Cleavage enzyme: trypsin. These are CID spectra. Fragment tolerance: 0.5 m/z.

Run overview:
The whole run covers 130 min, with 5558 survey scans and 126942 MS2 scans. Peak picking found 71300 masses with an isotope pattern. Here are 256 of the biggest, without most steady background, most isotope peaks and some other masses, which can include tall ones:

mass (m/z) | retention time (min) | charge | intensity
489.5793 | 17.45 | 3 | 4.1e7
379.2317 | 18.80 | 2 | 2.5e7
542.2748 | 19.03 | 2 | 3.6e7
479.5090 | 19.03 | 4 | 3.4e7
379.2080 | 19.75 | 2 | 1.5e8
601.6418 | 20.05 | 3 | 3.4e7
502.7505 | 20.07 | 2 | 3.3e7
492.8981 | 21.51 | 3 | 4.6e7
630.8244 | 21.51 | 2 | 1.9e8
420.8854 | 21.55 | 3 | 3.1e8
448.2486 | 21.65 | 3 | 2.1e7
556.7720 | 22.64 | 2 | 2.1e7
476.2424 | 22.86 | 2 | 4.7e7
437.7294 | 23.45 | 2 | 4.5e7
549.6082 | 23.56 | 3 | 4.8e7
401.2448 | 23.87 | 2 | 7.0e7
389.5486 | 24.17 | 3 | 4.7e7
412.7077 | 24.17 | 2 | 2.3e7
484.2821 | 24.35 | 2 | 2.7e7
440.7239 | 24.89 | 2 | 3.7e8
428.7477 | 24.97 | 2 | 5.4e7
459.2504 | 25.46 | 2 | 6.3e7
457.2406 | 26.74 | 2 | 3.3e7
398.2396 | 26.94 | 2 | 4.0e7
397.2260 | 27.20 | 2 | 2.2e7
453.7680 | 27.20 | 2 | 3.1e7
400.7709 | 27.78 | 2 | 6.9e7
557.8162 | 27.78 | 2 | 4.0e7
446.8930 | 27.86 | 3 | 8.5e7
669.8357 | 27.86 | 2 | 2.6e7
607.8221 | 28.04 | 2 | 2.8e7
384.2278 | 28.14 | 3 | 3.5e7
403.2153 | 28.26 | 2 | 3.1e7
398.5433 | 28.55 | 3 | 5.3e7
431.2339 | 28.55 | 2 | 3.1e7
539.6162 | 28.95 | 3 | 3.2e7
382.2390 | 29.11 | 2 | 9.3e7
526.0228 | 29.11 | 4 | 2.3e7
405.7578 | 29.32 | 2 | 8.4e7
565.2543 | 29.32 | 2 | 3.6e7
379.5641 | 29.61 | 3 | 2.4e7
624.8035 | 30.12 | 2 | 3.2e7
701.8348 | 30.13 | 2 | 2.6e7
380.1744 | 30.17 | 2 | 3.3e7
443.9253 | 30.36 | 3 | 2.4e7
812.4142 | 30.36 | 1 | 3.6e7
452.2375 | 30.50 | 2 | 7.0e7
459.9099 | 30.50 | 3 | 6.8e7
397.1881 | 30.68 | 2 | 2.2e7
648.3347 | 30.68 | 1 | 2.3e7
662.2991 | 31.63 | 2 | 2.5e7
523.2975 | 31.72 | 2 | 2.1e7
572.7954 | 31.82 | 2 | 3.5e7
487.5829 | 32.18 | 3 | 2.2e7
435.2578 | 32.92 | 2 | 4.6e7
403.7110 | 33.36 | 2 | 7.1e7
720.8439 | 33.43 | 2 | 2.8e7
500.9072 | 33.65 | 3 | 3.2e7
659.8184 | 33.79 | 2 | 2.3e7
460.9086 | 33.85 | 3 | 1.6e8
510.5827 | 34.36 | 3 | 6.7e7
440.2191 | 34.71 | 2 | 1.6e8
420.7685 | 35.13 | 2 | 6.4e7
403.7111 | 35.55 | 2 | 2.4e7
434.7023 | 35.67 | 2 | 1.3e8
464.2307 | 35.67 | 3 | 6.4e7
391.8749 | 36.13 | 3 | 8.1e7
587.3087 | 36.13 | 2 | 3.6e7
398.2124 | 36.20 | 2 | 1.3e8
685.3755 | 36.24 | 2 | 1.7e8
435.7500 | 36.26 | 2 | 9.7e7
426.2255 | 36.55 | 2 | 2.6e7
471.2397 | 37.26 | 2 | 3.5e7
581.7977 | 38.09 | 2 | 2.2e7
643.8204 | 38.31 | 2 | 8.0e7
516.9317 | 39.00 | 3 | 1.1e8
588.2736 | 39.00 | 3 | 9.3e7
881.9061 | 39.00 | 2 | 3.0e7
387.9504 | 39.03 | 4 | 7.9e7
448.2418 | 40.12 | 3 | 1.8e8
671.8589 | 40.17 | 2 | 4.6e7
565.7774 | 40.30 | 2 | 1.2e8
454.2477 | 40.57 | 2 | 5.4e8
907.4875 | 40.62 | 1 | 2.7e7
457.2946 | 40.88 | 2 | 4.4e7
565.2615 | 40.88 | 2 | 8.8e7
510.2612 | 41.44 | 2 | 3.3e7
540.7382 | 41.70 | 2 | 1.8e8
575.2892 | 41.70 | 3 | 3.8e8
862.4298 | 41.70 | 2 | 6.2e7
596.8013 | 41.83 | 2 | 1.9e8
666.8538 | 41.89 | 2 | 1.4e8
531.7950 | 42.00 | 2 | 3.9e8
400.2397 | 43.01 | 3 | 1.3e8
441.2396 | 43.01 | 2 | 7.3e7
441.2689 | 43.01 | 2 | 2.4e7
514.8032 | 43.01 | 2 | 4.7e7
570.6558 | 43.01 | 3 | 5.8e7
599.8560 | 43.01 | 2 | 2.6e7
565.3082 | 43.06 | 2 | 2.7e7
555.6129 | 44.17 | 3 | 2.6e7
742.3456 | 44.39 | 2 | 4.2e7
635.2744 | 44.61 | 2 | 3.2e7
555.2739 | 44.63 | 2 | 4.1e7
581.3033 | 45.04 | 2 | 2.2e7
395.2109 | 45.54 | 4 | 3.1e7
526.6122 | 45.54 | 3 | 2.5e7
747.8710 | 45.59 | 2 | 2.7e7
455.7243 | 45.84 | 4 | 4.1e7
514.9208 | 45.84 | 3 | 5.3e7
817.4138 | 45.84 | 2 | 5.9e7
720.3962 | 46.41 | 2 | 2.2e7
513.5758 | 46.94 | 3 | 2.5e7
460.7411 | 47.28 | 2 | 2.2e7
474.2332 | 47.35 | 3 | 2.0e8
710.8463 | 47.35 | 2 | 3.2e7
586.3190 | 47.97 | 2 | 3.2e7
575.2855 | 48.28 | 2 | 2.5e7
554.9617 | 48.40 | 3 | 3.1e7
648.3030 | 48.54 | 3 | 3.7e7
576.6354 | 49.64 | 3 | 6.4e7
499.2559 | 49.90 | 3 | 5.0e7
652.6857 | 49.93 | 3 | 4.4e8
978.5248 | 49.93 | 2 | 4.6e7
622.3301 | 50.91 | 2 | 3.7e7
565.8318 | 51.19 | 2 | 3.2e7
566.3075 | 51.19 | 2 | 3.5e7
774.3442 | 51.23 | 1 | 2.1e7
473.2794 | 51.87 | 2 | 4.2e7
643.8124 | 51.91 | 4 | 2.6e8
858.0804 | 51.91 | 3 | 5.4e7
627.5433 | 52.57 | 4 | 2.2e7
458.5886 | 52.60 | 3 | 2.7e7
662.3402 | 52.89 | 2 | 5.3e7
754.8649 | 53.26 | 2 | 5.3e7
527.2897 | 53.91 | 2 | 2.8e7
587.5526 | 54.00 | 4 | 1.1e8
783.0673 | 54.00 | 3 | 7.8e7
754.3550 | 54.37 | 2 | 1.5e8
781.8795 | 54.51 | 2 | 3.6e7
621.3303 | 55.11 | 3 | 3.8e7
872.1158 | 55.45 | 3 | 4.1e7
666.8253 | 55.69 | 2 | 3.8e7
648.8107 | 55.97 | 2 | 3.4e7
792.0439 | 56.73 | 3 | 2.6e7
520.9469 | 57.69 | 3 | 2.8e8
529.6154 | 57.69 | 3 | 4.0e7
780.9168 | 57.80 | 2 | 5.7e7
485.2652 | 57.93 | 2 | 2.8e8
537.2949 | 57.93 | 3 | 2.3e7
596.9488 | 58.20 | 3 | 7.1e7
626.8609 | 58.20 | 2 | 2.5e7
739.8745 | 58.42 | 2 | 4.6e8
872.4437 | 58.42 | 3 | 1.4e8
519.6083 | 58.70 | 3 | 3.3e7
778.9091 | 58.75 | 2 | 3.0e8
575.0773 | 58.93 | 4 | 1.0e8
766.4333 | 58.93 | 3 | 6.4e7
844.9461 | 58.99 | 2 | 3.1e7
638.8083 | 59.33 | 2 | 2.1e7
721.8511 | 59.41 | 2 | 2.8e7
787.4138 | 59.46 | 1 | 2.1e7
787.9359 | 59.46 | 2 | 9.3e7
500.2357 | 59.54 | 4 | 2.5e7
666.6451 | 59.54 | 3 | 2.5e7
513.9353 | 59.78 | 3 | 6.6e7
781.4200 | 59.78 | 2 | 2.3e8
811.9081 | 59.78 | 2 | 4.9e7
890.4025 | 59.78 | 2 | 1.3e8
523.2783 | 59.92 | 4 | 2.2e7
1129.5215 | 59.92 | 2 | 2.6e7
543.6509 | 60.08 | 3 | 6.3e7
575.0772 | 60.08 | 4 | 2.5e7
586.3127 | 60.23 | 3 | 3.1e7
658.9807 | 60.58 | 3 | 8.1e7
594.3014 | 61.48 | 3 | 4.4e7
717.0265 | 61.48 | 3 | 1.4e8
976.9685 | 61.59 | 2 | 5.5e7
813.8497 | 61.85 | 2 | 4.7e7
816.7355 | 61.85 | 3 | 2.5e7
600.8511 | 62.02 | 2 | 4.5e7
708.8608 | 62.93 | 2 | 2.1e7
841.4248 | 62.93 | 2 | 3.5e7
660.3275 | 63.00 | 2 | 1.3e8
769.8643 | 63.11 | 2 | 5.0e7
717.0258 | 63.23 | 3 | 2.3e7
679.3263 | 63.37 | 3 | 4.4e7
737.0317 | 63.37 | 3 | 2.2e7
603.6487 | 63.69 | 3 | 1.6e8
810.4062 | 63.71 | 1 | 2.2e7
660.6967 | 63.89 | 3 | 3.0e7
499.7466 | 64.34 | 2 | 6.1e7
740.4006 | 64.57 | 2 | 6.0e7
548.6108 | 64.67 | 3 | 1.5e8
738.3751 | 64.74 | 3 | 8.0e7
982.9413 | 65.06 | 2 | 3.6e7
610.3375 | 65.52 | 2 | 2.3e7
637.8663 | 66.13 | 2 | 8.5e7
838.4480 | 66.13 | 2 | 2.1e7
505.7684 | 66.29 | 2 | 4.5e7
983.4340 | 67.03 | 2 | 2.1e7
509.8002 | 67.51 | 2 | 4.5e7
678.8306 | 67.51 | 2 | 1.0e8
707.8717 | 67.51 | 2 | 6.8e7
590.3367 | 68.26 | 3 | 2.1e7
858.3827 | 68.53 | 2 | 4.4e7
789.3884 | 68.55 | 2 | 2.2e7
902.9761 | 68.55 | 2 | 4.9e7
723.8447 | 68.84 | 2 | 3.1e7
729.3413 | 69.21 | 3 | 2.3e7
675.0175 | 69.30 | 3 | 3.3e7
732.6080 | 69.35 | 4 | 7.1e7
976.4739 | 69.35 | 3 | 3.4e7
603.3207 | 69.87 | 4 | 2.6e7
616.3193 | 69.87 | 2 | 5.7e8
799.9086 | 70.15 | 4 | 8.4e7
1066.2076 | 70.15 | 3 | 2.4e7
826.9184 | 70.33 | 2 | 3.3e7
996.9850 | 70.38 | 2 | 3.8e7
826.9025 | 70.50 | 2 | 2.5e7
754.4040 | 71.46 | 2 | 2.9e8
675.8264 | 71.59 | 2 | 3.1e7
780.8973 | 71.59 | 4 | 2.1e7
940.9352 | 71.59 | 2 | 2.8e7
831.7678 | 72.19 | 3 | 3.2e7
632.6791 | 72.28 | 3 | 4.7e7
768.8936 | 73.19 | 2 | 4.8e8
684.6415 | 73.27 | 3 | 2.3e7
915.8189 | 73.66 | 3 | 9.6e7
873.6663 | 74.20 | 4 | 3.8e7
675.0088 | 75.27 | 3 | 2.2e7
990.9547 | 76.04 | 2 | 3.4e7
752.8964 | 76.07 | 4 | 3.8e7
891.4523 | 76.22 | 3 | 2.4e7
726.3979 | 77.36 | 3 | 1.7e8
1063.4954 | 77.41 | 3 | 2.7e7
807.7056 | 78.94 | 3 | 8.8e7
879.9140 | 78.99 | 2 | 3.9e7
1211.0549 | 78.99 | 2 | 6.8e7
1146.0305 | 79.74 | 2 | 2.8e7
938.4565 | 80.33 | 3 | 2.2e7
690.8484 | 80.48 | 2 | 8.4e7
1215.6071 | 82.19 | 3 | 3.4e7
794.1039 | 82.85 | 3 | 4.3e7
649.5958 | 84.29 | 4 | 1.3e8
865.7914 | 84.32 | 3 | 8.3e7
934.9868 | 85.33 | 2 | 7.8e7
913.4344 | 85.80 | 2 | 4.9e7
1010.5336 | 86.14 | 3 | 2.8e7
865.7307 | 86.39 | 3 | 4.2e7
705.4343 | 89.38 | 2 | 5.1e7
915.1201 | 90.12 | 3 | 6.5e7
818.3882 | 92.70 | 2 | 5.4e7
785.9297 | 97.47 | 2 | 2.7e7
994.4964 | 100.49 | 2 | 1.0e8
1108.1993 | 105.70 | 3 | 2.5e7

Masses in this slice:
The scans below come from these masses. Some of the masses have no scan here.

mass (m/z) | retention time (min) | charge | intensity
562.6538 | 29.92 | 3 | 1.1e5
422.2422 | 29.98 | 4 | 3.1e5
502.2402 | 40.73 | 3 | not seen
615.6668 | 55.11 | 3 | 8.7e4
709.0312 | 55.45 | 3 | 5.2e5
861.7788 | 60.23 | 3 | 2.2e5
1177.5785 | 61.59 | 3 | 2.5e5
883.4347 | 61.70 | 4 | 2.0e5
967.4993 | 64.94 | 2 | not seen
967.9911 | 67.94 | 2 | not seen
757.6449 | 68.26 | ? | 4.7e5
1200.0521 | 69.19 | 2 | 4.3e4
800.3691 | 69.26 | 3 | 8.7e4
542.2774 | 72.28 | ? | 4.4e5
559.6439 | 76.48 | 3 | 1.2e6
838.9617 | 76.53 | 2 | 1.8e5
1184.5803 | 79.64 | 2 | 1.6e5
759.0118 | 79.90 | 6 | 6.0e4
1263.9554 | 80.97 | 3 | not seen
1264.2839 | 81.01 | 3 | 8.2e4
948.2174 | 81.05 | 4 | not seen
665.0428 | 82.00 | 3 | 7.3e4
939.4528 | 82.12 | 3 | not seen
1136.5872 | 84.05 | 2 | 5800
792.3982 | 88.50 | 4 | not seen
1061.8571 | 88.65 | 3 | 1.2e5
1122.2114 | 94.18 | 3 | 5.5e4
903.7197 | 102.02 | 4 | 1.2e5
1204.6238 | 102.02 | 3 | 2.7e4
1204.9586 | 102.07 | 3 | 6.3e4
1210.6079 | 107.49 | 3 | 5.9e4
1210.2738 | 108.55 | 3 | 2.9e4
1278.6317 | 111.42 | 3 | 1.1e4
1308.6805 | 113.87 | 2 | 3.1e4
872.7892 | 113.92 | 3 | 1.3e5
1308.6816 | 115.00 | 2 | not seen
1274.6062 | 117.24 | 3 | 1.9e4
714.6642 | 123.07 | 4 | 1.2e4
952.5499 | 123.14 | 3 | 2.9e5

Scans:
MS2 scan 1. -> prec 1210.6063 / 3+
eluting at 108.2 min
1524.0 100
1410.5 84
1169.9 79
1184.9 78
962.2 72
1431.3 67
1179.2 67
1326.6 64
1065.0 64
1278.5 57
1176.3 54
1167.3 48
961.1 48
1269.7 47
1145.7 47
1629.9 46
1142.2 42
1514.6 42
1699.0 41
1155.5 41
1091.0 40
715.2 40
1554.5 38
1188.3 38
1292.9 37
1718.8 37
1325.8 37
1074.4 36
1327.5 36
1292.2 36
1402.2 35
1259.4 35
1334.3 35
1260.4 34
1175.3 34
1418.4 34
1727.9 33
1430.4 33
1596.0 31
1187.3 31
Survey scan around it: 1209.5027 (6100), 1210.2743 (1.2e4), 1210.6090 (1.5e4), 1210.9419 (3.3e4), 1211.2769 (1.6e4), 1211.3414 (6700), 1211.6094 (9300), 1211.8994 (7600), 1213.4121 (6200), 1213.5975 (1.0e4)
ID: YFVSSGSVTVNADSSVQ[Deamidated]LLAEEAVTLDMLDLGAAR
Assignment confidence: 20%
Could also be: YFVSSGSVTVN[Deamidated]ADSSVQLLAEEAVTLDMLDLGAAR (10%); YFVSSGSVTVNADSSVQLLAEEAVTLDMLDLGAAR isolated at M+1 (5%); other (65%)
Peak assignments (first sequence): 715.2 is y7; 1074.4 is y10; 1065.0 is y20^2; 1402.2 is y27^2; 1524.0 is y30^2; 1278.5 is b25^2; 1514.6 is b29^2

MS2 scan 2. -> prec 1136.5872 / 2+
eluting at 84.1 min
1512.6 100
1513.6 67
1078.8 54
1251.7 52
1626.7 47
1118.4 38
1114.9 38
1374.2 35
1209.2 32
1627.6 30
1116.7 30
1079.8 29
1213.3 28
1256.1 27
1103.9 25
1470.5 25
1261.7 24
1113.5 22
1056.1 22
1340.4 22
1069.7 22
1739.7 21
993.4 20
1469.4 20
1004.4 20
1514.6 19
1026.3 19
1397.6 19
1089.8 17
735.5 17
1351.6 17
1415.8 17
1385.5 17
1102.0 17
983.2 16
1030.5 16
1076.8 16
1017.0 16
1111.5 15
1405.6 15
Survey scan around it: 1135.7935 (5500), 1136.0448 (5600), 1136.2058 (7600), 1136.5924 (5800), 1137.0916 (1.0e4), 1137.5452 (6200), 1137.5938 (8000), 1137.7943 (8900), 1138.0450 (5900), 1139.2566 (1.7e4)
ID: NFSAIINPPQACILAIGASEDK
Assignment confidence: 60%
Could also be: other (40%)
Peak assignments: 1415.8 is y14; 1512.6 is y15; 1626.7 is y16; 1739.7 is y17; 1397.6 is y14-H2O; 1351.6 is b13-H2O; 1513.6 is y15 M+1; 1627.6 is y16 M+1

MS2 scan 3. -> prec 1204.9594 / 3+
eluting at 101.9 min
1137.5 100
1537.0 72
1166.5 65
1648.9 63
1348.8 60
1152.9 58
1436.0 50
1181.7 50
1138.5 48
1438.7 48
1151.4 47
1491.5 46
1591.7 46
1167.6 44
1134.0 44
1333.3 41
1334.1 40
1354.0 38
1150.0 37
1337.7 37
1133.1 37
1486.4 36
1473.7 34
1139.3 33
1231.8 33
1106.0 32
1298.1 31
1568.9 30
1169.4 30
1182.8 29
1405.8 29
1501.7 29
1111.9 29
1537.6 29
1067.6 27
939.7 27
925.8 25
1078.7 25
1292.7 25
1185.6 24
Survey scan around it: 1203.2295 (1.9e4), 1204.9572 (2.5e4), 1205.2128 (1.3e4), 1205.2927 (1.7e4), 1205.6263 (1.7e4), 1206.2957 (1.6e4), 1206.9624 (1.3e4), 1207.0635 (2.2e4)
ID: KLDALTTGFGFPVGAATLADEVGVDVAQHVAEDLGK isolated at M+1
Assignment confidence: 25%
Could also be: KLDALTTGFGFPVGAATLADEVGVDVAQ[Deamidated]HVAEDLGK (25%); other (50%)
Peak assignments (first sequence): 1067.6 is y10; 1166.5 is y11; 1133.1 is y23^2; 1333.3 is y27^2; 1151.4 is b11; 1167.6 is y11 M+1

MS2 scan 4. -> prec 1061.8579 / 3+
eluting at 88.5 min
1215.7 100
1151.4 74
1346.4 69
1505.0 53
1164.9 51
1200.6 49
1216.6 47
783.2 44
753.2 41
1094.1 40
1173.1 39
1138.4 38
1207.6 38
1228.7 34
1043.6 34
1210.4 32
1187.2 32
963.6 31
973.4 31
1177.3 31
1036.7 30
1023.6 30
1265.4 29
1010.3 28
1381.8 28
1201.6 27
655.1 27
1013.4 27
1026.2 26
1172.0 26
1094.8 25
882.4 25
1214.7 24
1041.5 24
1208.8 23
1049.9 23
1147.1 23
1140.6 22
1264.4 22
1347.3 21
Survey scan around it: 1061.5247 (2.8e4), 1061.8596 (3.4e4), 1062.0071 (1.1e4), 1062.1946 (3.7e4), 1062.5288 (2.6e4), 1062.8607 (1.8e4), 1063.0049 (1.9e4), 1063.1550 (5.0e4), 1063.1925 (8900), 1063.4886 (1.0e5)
ID: THTQDAVPLTLGQEFSGYVQQVQYAM[Oxidation]VR isolated at M+1
Assignment confidence: 90%
Peak assignments: 655.1 is y5; 783.2 is y6; 882.4 is y7; 1010.3 is y8; 1138.4 is y9; 1215.7 is y21^2; 1265.4 is y22^2; 753.2 is b7; 1177.3 is b11; 973.4 is b18^2; 1151.4 is b21^2; 1200.6 is b22^2; 1264.4 is b23^2; 1346.4 is b24^2; 1381.8 is b25^2; 1505.0 is b27^2

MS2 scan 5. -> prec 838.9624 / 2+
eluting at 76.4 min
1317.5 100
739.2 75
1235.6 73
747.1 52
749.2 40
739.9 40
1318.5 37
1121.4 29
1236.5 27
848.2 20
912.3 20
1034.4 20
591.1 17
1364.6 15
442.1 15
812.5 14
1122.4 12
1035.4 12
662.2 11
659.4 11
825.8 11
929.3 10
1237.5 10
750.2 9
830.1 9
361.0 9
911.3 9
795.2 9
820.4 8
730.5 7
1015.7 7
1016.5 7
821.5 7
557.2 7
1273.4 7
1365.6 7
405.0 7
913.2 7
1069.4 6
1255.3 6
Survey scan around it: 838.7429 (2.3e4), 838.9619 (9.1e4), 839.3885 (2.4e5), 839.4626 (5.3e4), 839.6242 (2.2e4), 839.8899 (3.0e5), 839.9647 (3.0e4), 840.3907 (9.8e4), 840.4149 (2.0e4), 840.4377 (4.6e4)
ID: SPKEPLISGWLFFR
Assignment confidence: 90%
Peak assignments: 912.3 is y7; 1235.6 is y10; 1364.6 is y11; 747.1 is y12^2; 795.2 is y13^2; 442.1 is b4; 830.1 is precursor-H2O^2; 913.2 is y7 M+1; 1236.5 is y10 M+1; 1365.6 is y11 M+1

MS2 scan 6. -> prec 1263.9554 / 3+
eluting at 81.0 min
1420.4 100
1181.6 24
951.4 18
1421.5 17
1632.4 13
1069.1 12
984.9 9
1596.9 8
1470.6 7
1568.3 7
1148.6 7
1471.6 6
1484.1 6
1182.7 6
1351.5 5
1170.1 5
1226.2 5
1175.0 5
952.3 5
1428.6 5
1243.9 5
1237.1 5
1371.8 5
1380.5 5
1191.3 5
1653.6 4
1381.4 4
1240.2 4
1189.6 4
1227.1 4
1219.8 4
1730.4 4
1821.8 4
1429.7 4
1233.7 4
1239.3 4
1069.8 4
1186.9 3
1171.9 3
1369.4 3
ID: GVSSPVAGPAQPPPWPQPAPWSQPAFYDSSEQIASR
Assignment confidence: 90%
Peak assignments: 1470.6 is y13; 984.9 is y17^2; 1069.1 is y19^2; 1181.6 is y21^2; 1371.8 is y24^2; 1420.4 is y25^2; 1484.1 is y26^2; 1568.3 is y28^2; 1596.9 is y29^2; 1632.4 is y30^2; 1730.4 is y32^2; 951.4 is b11; 1428.6 is b15; 1653.6 is b17; 1821.8 is b19; 952.3 is b11 M+1; 1429.7 is b15 M+1; 1471.6 is y13 M+1

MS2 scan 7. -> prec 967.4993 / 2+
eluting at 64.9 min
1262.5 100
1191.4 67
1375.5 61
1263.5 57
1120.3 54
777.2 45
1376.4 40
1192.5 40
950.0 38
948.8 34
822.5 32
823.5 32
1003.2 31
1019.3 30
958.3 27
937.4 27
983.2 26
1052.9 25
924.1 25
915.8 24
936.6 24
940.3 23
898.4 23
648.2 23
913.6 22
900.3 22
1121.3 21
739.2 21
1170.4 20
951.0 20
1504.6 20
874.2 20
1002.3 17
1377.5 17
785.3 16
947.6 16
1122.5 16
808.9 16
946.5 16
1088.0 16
ID: SVMLQIAATELEKEESR
Assignment confidence: 99%
Peak assignments: 648.2 is y5; 777.2 is y6; 1019.3 is y8; 1120.3 is y9; 1191.4 is y10; 1262.5 is y11; 1375.5 is y12; 808.9 is y14^2; 874.2 is y15^2; 924.1 is y16^2; 1002.3 is y8-NH3; 898.4 is b9-NH3; 958.3 is precursor-H2O^2; 1121.3 is y9 M+1; 1192.5 is y10 M+1; 1263.5 is y11 M+1; 1376.4 is y12 M+1

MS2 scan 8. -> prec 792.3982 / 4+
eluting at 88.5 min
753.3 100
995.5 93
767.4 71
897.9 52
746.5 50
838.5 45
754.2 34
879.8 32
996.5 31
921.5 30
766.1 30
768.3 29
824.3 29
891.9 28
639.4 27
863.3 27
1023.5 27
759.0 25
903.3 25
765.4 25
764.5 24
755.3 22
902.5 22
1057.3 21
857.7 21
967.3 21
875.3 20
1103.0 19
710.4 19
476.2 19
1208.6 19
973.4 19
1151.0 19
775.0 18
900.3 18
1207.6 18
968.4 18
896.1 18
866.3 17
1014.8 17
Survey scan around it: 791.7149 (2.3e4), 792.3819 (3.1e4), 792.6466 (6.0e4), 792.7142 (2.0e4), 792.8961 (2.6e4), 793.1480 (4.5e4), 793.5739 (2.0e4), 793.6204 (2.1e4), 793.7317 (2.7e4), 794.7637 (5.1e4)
ID: THTQDAVPLTLGQEFSGYVQQVQYAMVR
Assignment confidence: 99%
Peak assignments: 476.2 is y4; 639.4 is y5; 767.4 is y6; 866.3 is y7; 838.5 is y14^2; 903.3 is y15^2; 967.3 is y16^2; 995.5 is y17^2; 1103.0 is y19^2; 1207.6 is y21^2; 753.3 is b7; 746.5 is b14^2; 863.3 is b16^2; 891.9 is b17^2; 973.4 is b18^2; 1023.5 is b19^2; 1151.0 is b21^2; 754.2 is b7 M+1; 768.3 is y6 M+1

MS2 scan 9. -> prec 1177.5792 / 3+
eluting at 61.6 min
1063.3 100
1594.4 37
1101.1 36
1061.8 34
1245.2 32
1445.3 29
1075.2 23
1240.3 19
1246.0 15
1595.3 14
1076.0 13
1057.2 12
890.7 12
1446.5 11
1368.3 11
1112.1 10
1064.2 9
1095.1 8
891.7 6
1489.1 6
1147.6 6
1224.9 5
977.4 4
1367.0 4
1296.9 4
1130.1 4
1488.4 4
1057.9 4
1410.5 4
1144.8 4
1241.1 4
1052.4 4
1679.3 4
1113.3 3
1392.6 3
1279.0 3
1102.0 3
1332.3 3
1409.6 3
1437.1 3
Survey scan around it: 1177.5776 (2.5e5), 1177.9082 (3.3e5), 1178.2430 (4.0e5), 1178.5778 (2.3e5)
ID: VMLPNSPEALGQATPGTSSGPGASSGPGGDHSELIVR
Assignment confidence: 90%
Peak assignments: 1410.5 is y14; 890.7 is y19^2; 1061.8 is y23^2; 1112.1 is y24^2; 1147.6 is y25^2; 1240.3 is y27^2; 1296.9 is y28^2; 1332.3 is y29^2; 1445.3 is y31^2; 1594.4 is y34^2; 1063.3 is y34^3; 1101.1 is y35^3; 1144.8 is y36^3; 1409.6 is b14

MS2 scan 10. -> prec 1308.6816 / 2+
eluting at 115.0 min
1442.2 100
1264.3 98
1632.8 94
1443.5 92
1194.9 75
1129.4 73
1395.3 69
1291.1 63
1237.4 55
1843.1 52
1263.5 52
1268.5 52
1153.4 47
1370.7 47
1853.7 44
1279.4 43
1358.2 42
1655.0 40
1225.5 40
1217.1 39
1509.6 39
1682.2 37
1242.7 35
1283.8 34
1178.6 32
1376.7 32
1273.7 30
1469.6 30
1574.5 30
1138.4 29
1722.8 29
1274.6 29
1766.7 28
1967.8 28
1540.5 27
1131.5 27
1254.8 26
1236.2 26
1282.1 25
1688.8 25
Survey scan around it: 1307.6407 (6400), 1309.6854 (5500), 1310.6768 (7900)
ID: YSVWIGGSILASLSTFQQMWITK
Assignment confidence: 60%
Could also be: other (40%)
Peak assignments: 1469.6 is y12; 1540.5 is y13; 1766.7 is y15; 1967.8 is y18

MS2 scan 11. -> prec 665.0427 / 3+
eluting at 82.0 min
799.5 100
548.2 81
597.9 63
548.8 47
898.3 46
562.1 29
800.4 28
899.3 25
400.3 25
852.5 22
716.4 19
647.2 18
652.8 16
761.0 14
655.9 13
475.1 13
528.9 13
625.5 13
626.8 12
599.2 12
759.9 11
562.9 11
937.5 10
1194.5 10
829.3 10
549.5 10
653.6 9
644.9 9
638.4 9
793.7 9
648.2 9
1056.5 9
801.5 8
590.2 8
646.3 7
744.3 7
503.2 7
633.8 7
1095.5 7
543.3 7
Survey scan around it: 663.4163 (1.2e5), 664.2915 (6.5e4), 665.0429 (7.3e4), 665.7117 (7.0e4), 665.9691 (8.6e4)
ID: APPSVFAQ[Deamidated]VPQAPPVLVFK
Assignment confidence: 55%
Could also be: other (45%)
Peak assignments: 799.5 is y7; 1095.5 is y10; 548.2 is y10^2; 599.2 is b6; 898.3 is b9; 562.1 is b11^2; 646.3 is b13^2; 744.3 is b15^2; 400.3 is y7^2 or b8^2; 597.9 is y11^2 or b12^2; 1194.5 is b12 or y11; 800.4 is y7 M+1; 899.3 is b9 M+1

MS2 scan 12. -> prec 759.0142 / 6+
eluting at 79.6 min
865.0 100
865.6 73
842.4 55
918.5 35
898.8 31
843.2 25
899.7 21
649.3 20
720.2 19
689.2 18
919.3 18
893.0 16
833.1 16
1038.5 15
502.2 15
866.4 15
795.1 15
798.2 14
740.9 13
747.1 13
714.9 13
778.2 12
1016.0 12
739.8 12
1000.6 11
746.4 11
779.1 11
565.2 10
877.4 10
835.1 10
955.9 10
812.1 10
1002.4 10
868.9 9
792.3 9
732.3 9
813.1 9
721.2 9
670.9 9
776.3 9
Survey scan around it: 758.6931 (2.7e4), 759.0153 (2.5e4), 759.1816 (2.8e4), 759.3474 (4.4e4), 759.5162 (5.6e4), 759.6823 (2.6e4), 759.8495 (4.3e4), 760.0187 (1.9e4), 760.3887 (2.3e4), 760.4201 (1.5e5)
ID: DEGGRHEISPFDVDEIC[Carbamidomethyl]PISLHEMQAHIFHMENLSMDGR
Assignment confidence: 90%
Peak assignments: 565.2 is y5; 792.3 is y7; 918.5 is y23^3; 670.9 is b12^2; 842.4 is b15^2; 898.8 is b16^2; 877.4 is b8-NH3

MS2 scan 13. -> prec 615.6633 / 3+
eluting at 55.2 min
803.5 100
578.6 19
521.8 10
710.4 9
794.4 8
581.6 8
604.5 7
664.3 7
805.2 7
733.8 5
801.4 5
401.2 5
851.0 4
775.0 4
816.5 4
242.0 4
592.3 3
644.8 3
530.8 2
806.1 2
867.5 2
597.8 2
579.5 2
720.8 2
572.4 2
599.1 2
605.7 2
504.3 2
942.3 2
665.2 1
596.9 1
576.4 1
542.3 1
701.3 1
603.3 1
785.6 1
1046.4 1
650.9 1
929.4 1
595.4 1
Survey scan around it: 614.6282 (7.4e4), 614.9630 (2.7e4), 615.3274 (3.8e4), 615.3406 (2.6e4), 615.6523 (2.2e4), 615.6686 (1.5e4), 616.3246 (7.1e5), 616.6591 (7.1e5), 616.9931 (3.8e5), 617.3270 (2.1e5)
ID: EVKKSEVENGPSSVVTR
Assignment confidence: 75%
Could also be: other (25%)
Peak assignments: 521.8 is b9^2

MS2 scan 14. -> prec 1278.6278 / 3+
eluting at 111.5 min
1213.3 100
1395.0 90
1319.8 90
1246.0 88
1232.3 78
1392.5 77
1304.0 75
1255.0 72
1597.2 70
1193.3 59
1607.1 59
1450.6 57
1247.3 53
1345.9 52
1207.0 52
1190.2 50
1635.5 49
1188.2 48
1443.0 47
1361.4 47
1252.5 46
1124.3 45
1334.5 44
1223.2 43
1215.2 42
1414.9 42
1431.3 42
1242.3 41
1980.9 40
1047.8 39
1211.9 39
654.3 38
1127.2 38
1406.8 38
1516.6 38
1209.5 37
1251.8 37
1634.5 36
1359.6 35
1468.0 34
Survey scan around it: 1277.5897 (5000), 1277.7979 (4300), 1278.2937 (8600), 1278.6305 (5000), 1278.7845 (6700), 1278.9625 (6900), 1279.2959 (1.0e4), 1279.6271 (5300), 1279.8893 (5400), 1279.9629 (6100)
ID: unidentified

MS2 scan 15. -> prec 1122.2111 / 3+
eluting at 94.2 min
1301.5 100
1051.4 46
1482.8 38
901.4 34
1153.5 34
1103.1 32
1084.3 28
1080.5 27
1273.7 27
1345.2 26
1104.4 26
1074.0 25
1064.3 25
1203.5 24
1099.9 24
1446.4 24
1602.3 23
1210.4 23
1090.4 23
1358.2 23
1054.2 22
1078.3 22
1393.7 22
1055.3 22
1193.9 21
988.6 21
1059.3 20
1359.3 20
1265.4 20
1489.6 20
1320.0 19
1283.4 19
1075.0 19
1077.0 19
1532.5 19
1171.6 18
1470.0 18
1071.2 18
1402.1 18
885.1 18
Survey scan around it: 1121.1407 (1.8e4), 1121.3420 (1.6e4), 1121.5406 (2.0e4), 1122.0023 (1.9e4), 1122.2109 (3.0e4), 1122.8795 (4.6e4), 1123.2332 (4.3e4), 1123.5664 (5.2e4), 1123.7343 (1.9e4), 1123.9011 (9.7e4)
ID: LTDAC[Carbamidomethyl]SGLQGFLIFHSFGGGTGSGFTSLLMER isolated at M+1
Assignment confidence: 35%
Could also be: LTDAC[Carbamidomethyl]SGLQ[Deamidated]GFLIFHSFGGGTGSGFTSLLMER (5%); other (60%)
Peak assignments (first sequence): 1051.4 is y20^2; 1273.7 is y24^2; 1402.1 is y27^2; 988.6 is y28^3; 1084.3 is b21^2 or y31^3

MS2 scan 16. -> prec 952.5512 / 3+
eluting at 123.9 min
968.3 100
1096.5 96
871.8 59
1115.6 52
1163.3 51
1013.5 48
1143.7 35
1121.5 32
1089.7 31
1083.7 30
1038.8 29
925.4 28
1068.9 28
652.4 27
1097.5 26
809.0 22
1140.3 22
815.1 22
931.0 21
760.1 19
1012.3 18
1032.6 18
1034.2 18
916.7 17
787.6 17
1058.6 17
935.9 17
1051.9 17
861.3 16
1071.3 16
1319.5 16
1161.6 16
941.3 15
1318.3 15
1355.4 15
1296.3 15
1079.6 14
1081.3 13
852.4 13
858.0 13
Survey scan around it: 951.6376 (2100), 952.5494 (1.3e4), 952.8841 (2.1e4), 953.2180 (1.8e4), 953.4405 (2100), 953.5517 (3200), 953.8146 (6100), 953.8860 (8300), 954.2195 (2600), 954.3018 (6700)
ID: ALDFTQWLMVLKISLPVIGLDELLK
Assignment confidence: 90%
Peak assignments: 787.6 is y7; 1096.5 is y10; 941.3 is y17^2; 1355.4 is b24^2; 1079.6 is y10-NH3; 815.1 is b14-H2O^2; 1097.5 is y10 M+1

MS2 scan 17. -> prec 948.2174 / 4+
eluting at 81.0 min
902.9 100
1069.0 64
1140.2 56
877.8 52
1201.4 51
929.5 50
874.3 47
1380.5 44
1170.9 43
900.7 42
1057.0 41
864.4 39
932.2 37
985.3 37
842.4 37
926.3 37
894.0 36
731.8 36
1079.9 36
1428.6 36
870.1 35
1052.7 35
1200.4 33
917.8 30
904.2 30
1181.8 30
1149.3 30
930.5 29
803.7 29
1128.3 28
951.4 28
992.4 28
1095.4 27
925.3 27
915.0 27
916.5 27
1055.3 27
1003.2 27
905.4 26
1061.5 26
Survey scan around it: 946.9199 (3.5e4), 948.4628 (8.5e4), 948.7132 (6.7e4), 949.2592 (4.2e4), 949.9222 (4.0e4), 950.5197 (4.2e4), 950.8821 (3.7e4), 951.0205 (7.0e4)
The same neutral mass as scan 6, in a different charge state and at about the same time. Shared peaks include that scan's b11, b15, y19^2 and y21^2.
ID: GVSSPVAGPAQPPPWPQPAPWSQPAFYDSSEQIASR
Assignment confidence: 60%
Could also be: other (40%)
Peak assignments: 992.4 is y9; 1069.0 is y19^2; 1181.8 is y21^2; 951.4 is b11; 1428.6 is b15

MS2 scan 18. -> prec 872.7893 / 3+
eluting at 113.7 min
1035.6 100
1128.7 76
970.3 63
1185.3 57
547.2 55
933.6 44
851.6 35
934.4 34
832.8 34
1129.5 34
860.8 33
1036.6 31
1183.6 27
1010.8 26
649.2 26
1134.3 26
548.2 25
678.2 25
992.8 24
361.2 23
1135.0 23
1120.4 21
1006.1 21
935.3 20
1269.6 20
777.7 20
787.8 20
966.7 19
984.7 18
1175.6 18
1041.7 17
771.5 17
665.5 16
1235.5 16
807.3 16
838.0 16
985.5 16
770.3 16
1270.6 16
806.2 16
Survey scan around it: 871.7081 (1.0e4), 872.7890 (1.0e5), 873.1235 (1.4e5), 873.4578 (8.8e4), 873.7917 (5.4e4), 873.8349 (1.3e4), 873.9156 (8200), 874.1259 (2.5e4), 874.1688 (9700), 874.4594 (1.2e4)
ID: YSVWIGGSILASLSTFQQMWITK
Assignment confidence: 90%
Peak assignments: 361.2 is y3; 547.2 is y4; 678.2 is y5; 806.2 is y6; 934.4 is y7; 1269.6 is y10; 984.7 is y18^2; 1134.3 is y20^2; 1183.6 is y21^2; 649.2 is b5; 970.3 is b18^2; 1035.6 is b19^2; 1128.7 is b20^2; 1185.3 is b21^2; 1235.5 is b22^2; 665.5 is b13-H2O^2; 832.8 is b16-H2O^2; 548.2 is y4 M+1; 935.3 is y7 M+1; 1270.6 is y10 M+1

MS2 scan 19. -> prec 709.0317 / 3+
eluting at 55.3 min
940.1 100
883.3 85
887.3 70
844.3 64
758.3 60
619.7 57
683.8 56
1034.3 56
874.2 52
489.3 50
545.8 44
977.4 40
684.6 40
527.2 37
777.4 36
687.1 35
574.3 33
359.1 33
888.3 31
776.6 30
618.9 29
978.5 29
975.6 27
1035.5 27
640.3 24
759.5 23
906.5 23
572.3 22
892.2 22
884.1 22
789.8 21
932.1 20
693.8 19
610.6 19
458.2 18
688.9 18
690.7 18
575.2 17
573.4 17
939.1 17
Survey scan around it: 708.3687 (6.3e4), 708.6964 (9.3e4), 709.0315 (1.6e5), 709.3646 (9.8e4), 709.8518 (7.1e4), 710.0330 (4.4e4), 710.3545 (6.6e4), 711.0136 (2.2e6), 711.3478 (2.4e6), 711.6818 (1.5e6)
ID: RLQWPAGPQGEKAEQHHR
Assignment confidence: 90%
Peak assignments: 777.4 is y6; 687.1 is y12^2; 906.5 is b8; 610.6 is b11^2 or y10^2; 1034.3 is y8 or b9

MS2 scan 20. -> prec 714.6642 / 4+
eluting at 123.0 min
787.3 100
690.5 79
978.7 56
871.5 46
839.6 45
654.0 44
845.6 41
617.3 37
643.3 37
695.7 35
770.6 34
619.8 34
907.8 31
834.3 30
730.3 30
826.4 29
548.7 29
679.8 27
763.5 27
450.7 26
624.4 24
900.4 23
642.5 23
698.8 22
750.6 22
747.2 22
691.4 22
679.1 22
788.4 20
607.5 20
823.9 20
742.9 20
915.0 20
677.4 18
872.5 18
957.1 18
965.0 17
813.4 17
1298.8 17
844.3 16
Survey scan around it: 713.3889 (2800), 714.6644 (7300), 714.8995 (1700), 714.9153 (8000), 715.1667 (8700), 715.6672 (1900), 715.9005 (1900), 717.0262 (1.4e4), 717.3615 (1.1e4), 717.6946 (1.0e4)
ID: ALDFTQWLMVLKISLPVIGLDELLK
Assignment confidence: 90%
Peak assignments: 617.3 is y5; 730.3 is y6; 787.3 is y7; 900.4 is y8; 450.7 is y8^2; 548.7 is y10^2; 826.4 is y15^2; 823.9 is b14^2; 978.7 is b17^2; 1298.8 is b23^2; 844.3 is b7-H2O; 871.5 is b15-H2O^2; 788.4 is y7 M+1

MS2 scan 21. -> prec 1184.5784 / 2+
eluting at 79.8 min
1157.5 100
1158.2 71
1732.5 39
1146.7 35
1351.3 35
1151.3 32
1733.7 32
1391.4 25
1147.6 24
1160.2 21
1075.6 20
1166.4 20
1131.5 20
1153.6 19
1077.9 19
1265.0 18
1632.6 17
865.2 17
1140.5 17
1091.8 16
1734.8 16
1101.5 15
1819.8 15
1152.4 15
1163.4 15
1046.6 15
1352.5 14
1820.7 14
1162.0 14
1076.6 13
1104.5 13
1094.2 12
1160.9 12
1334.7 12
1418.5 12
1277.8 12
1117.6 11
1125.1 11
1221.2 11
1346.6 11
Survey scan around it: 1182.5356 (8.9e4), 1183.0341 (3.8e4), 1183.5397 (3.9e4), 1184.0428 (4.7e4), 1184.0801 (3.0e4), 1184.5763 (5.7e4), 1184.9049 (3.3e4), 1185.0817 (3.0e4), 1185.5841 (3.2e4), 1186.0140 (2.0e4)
ID: LTWFSPEDDGGSPITNYVIEK
Assignment confidence: 45%
Could also be: LTWFSPEDDGGSPITNYVIQK isolated at M+1 (15%); other (40%)
Peak assignments (first sequence): 1163.4 is y10; 1733.7 is y16; 1734.8 is y16 M+1

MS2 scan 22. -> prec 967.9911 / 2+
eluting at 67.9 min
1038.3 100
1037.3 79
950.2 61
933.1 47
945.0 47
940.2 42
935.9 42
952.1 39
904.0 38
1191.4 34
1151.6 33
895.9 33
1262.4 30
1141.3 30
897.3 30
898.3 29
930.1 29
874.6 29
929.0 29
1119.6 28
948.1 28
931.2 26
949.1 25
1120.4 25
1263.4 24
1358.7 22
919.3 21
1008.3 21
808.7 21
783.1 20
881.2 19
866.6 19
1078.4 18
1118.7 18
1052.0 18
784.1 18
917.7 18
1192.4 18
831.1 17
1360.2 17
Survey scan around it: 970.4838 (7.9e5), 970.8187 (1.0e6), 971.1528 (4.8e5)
ID: SVMLQ[Deamidated]IAATELEKEESR
Assignment confidence: 15%
Could also be: SVMLQIAATELEKEESR isolated at M+1 (15%); other (70%)
Peak assignments (first sequence): 1191.4 is y10; 1262.4 is y11; 1192.4 is y10 M+1; 1263.4 is y11 M+1

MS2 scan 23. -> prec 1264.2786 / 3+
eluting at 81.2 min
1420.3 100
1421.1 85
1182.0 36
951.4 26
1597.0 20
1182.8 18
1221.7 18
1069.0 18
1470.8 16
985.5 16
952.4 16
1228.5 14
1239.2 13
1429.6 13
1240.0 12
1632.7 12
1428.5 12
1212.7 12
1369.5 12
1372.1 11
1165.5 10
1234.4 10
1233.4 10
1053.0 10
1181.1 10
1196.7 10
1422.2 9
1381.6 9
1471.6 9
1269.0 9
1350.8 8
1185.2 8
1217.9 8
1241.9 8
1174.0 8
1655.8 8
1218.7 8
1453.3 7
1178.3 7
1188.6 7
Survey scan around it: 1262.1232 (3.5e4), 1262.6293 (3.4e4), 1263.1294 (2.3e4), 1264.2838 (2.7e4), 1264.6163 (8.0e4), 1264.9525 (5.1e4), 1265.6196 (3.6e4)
ID: GVSSPVAGPAQPPPWPQPAPWSQ[Deamidated]PAFYDSSEQIASR
Assignment confidence: 30%
Could also be: GVSSPVAGPAQPPPWPQPAPWSQPAFYDSSEQ[Deamidated]IASR (15%); other (55%)
Peak assignments (first sequence): 1470.8 is y13; 985.5 is y17^2; 1182.0 is y21^2; 1372.1 is y24^2; 1420.3 is y25^2; 1632.7 is y30^2; 951.4 is b11; 1428.5 is b15; 1053.0 is b21^2; 952.4 is b11 M+1; 1429.6 is b15 M+1; 1471.6 is y13 M+1

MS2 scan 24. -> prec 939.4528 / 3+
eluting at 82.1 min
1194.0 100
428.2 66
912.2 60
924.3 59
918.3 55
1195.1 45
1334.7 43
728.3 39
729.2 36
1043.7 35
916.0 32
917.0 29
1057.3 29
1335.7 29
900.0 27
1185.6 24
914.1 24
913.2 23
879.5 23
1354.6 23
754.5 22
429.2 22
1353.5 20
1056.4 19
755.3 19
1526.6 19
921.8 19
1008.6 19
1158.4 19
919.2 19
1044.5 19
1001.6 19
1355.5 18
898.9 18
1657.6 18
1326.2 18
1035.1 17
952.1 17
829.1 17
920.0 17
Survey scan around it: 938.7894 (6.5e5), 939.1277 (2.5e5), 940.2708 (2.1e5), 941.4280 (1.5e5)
ID: ATTRC[Carbamidomethyl]LEGTAPPAMAQSDAEALAGALDK
Assignment confidence: 65%
Could also be: other (35%)
Peak assignments: 914.1 is y19^2; 1194.0 is y24^2; 916.0 is y27^3; 1158.4 is b11; 829.1 is b16^2; 1056.4 is b21-H2O^2 or y11-NH3; 1057.3 is y22^2 or b21-NH3^2

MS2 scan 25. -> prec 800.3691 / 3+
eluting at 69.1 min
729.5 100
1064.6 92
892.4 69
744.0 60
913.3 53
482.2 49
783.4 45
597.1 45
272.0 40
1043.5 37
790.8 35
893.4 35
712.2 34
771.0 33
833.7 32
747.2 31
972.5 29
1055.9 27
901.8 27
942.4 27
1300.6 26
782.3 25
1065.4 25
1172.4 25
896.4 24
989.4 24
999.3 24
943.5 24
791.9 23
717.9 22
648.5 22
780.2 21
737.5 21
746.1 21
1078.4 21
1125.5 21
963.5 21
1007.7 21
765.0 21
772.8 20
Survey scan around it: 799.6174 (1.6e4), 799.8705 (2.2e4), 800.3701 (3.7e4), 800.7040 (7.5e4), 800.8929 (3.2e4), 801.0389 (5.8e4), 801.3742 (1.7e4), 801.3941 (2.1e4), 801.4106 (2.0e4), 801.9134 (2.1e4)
ID: AALAQAADCEVEQWNSDDPIPR
Assignment confidence: 90%
Peak assignments: 272.0 is y2; 482.2 is y4; 913.3 is y8; 1043.5 is b11; 1172.4 is b12; 1300.6 is b13; 744.0 is b14^2; 1007.7 is b19^2; 1064.6 is b20^2; 782.3 is y7-NH3; 597.1 is y5 or b7; 712.2 is y6 or b8; 901.8 is y15^2 or b17^2; 999.3 is b19-H2O^2 or b19-NH3^2

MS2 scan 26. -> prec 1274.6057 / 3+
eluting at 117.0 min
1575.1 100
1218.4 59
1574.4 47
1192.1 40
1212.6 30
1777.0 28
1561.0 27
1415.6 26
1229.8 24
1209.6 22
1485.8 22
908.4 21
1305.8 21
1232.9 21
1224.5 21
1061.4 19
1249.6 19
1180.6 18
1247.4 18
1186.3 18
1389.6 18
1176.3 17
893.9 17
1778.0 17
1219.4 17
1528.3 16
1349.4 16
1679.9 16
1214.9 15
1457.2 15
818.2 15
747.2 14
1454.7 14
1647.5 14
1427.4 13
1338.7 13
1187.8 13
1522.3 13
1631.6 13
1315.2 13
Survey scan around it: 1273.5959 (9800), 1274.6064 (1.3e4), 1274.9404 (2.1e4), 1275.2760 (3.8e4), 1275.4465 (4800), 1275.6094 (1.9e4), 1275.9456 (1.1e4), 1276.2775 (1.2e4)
ID: SLSVSSLPGLEDWEDEFDPENAVLFEVAWEVANK
Assignment confidence: 60%
Could also be: other (40%)
Peak assignments: 1305.8 is y11; 908.4 is y16^2; 1575.1 is y27^2; 1209.6 is b22^2; 1389.6 is b25^2; 1631.6 is y28^2 or b29^2

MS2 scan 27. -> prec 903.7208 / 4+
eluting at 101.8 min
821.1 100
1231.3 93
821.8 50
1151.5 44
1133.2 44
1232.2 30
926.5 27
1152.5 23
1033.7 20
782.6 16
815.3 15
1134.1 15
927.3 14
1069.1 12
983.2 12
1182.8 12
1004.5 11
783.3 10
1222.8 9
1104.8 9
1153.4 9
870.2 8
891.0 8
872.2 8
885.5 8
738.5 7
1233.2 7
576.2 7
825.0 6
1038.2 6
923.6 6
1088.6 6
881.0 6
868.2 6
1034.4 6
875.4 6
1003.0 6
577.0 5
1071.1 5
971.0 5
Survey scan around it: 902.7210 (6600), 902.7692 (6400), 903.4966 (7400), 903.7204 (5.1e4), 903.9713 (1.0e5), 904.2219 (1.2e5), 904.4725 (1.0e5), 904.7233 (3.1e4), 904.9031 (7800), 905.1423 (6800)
ID: KLDALTTGFGFPVGAATLADEVGVDVAQHVAEDLGK
Assignment confidence: 90%
Peak assignments: 891.0 is y17^2; 926.5 is y18^2; 983.2 is y19^2; 1033.7 is y20^2; 1069.1 is y21^2; 1104.8 is y22^2; 1133.2 is y23^2; 1182.8 is y24^2; 1231.3 is y25^2; 821.1 is y25^3; 1004.5 is b10; 1151.5 is b11; 738.5 is b15^2; 881.0 is b18^2; 782.6 is b8-H2O; 872.2 is b18-H2O^2; 1152.5 is b11 M+1

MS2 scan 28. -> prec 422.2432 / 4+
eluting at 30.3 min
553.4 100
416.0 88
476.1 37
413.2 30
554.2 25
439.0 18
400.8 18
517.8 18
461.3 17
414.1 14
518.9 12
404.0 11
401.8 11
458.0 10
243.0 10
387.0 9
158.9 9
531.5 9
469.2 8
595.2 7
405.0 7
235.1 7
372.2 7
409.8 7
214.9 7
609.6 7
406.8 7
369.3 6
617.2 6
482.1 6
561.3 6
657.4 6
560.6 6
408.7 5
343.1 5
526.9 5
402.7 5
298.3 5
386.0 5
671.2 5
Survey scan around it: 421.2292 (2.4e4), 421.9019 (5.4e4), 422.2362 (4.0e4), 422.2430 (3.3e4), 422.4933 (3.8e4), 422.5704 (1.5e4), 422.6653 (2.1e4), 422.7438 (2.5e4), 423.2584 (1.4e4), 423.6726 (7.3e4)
ID: IEEPPPTKVPEPPKK
Assignment confidence: 90%
Peak assignments: 439.0 is y12^3; 243.0 is b2

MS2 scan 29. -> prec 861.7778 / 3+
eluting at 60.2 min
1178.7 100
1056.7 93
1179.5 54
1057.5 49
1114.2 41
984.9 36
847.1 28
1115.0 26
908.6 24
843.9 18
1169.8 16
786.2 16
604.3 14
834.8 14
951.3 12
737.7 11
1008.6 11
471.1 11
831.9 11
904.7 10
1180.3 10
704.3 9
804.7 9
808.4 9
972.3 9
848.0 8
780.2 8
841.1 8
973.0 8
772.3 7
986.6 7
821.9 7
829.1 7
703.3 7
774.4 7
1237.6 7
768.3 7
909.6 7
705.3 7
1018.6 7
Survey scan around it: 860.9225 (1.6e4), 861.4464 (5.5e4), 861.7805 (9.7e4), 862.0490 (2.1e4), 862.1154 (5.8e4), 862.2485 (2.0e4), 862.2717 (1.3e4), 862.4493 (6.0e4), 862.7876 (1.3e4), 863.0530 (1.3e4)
ID: IIEDPAQSSGFHPSGSVVAVGTLTGR isolated at M+1
Assignment confidence: 90%
Peak assignments: 604.3 is y6; 703.3 is y7; 774.4 is y8; 821.9 is y17^2; 908.6 is y19^2; 1056.7 is y22^2; 1114.2 is y23^2; 1178.7 is y24^2; 786.2 is y24^3; 471.1 is b4; 904.7 is b18^2; 1018.6 is b21^2; 972.3 is y20^2 or y10

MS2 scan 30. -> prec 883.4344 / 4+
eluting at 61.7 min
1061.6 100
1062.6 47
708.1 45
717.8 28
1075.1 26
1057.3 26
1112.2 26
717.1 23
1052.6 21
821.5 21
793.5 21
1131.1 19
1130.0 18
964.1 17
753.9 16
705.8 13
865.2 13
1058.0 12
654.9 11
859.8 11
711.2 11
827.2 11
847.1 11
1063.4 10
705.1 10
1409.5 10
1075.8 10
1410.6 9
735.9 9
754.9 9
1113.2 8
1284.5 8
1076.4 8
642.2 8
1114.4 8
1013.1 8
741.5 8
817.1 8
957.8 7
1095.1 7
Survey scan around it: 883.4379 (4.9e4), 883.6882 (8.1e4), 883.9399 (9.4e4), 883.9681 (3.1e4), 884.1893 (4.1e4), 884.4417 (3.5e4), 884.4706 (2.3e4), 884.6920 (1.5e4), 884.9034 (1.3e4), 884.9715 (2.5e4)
Same neutral mass as scan 9, at another charge and at about the same time. The peaks in common include scan 9's b14, y23^2 and y24^2.
ID: VMLPNSPEALGQATPGTSSGPGASSGPGGDHSELIVR
Assignment confidence: 90%
Peak assignments: 741.5 is y15^2; 847.1 is y18^2; 1013.1 is y22^2; 1061.6 is y23^2; 708.1 is y23^3; 1112.2 is y24^2; 827.2 is y27^3; 964.1 is y31^3; 642.2 is b6; 1409.5 is b14; 705.8 is y14^2 or b14^2

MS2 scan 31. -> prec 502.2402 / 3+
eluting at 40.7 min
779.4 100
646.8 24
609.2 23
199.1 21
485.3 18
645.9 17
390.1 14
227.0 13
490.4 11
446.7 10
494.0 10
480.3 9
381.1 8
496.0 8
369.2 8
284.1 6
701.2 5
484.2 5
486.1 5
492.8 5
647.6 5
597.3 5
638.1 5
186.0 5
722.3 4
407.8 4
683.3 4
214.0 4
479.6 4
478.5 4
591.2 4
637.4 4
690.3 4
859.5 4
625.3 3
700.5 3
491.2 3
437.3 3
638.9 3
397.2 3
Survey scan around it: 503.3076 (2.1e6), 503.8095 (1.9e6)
ID: C[Carbamidomethyl]QEKSGNDTLPQK
Assignment confidence: 75%
Could also be: other (25%)
Peak assignments: 485.3 is y4; 701.2 is y6; 480.3 is y9^2; 609.2 is y11^2; 690.3 is b6; 390.1 is a3

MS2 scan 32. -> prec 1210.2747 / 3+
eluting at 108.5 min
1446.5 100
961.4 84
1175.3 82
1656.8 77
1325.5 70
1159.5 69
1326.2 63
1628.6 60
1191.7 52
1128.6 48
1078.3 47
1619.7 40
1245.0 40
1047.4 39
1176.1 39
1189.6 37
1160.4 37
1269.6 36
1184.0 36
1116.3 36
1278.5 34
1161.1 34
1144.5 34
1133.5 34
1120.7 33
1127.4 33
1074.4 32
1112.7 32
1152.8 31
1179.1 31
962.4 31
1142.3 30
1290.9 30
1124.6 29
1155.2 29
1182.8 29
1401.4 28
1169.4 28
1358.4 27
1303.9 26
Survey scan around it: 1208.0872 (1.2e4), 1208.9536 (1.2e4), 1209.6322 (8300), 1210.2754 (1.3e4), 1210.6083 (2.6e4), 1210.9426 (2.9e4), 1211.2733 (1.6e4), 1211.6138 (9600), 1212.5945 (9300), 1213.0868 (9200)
ID: YFVSSGSVTVNADSSVQLLAEEAVTLDMLDLGAAR
Assignment confidence: 60%
Could also be: other (40%)
Peak assignments: 961.4 is y9; 1074.4 is y10; 1245.0 is y24^2; 1401.4 is y27^2; 1078.3 is b21^2; 1278.5 is b25^2; 1628.6 is b31^2; 1656.8 is b32^2; 1124.6 is b11-NH3; 1169.4 is b23-H2O^2 or b23-NH3^2; 962.4 is y9 M+1

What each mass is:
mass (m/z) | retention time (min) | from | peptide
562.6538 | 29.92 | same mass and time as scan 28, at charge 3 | IEEPPPTKVPEPPKK
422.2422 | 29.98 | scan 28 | IEEPPPTKVPEPPKK
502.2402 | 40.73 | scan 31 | C[Carbamidomethyl]QEKSGNDTLPQK (uncertain)
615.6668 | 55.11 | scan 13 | EVKKSEVENGPSSVVTR (uncertain)
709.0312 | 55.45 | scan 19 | RLQWPAGPQGEKAEQHHR
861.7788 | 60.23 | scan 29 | IIEDPAQSSGFHPSGSVVAVGTLTGR isolated at M+1
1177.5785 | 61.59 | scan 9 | VMLPNSPEALGQATPGTSSGPGASSGPGGDHSELIVR
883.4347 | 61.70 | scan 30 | VMLPNSPEALGQATPGTSSGPGASSGPGGDHSELIVR
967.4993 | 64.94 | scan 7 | SVMLQIAATELEKEESR
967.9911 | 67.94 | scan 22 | SVMLQ[Deamidated]IAATELEKEESR (only a guess)
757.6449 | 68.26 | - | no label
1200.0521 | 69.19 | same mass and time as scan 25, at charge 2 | AALAQAADCEVEQWNSDDPIPR
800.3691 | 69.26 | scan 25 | AALAQAADCEVEQWNSDDPIPR
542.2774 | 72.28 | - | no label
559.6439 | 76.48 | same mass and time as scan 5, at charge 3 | SPKEPLISGWLFFR
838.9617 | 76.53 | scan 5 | SPKEPLISGWLFFR
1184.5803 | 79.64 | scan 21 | LTWFSPEDDGGSPITNYVIEK (only a guess)
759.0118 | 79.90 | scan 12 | DEGGRHEISPFDVDEIC[Carbamidomethyl]PISLHEMQAHIFHMENLSMDGR
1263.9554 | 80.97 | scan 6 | GVSSPVAGPAQPPPWPQPAPWSQPAFYDSSEQIASR
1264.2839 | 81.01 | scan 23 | GVSSPVAGPAQPPPWPQPAPWSQ[Deamidated]PAFYDSSEQIASR (only a guess)
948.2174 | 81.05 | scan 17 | GVSSPVAGPAQPPPWPQPAPWSQPAFYDSSEQIASR (uncertain)
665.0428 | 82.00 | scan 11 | APPSVFAQ[Deamidated]VPQAPPVLVFK (uncertain)
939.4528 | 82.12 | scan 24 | ATTRC[Carbamidomethyl]LEGTAPPAMAQSDAEALAGALDK (uncertain)
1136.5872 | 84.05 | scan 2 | NFSAIINPPQACILAIGASEDK (uncertain)
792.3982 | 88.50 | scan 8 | THTQDAVPLTLGQEFSGYVQQVQYAMVR
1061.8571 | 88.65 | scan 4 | THTQDAVPLTLGQEFSGYVQQVQYAM[Oxidation]VR isolated at M+1
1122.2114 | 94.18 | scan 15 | LTDAC[Carbamidomethyl]SGLQGFLIFHSFGGGTGSGFTSLLMER isolated at M+1 (only a guess)
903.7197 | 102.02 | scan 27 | KLDALTTGFGFPVGAATLADEVGVDVAQHVAEDLGK
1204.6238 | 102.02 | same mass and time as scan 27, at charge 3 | KLDALTTGFGFPVGAATLADEVGVDVAQHVAEDLGK
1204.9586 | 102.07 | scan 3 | KLDALTTGFGFPVGAATLADEVGVDVAQHVAEDLGK isolated at M+1 (only a guess)
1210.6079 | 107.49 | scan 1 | YFVSSGSVTVNADSSVQ[Deamidated]LLAEEAVTLDMLDLGAAR (only a guess)
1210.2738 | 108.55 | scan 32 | YFVSSGSVTVNADSSVQLLAEEAVTLDMLDLGAAR (uncertain)
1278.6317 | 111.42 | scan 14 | no label
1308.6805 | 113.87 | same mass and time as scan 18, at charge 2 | YSVWIGGSILASLSTFQQMWITK
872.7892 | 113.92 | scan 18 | YSVWIGGSILASLSTFQQMWITK
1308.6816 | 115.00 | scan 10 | YSVWIGGSILASLSTFQQMWITK (uncertain)
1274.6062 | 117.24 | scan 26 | SLSVSSLPGLEDWEDEFDPENAVLFEVAWEVANK (uncertain)
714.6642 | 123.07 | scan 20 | ALDFTQWLMVLKISLPVIGLDELLK
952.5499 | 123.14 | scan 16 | ALDFTQWLMVLKISLPVIGLDELLK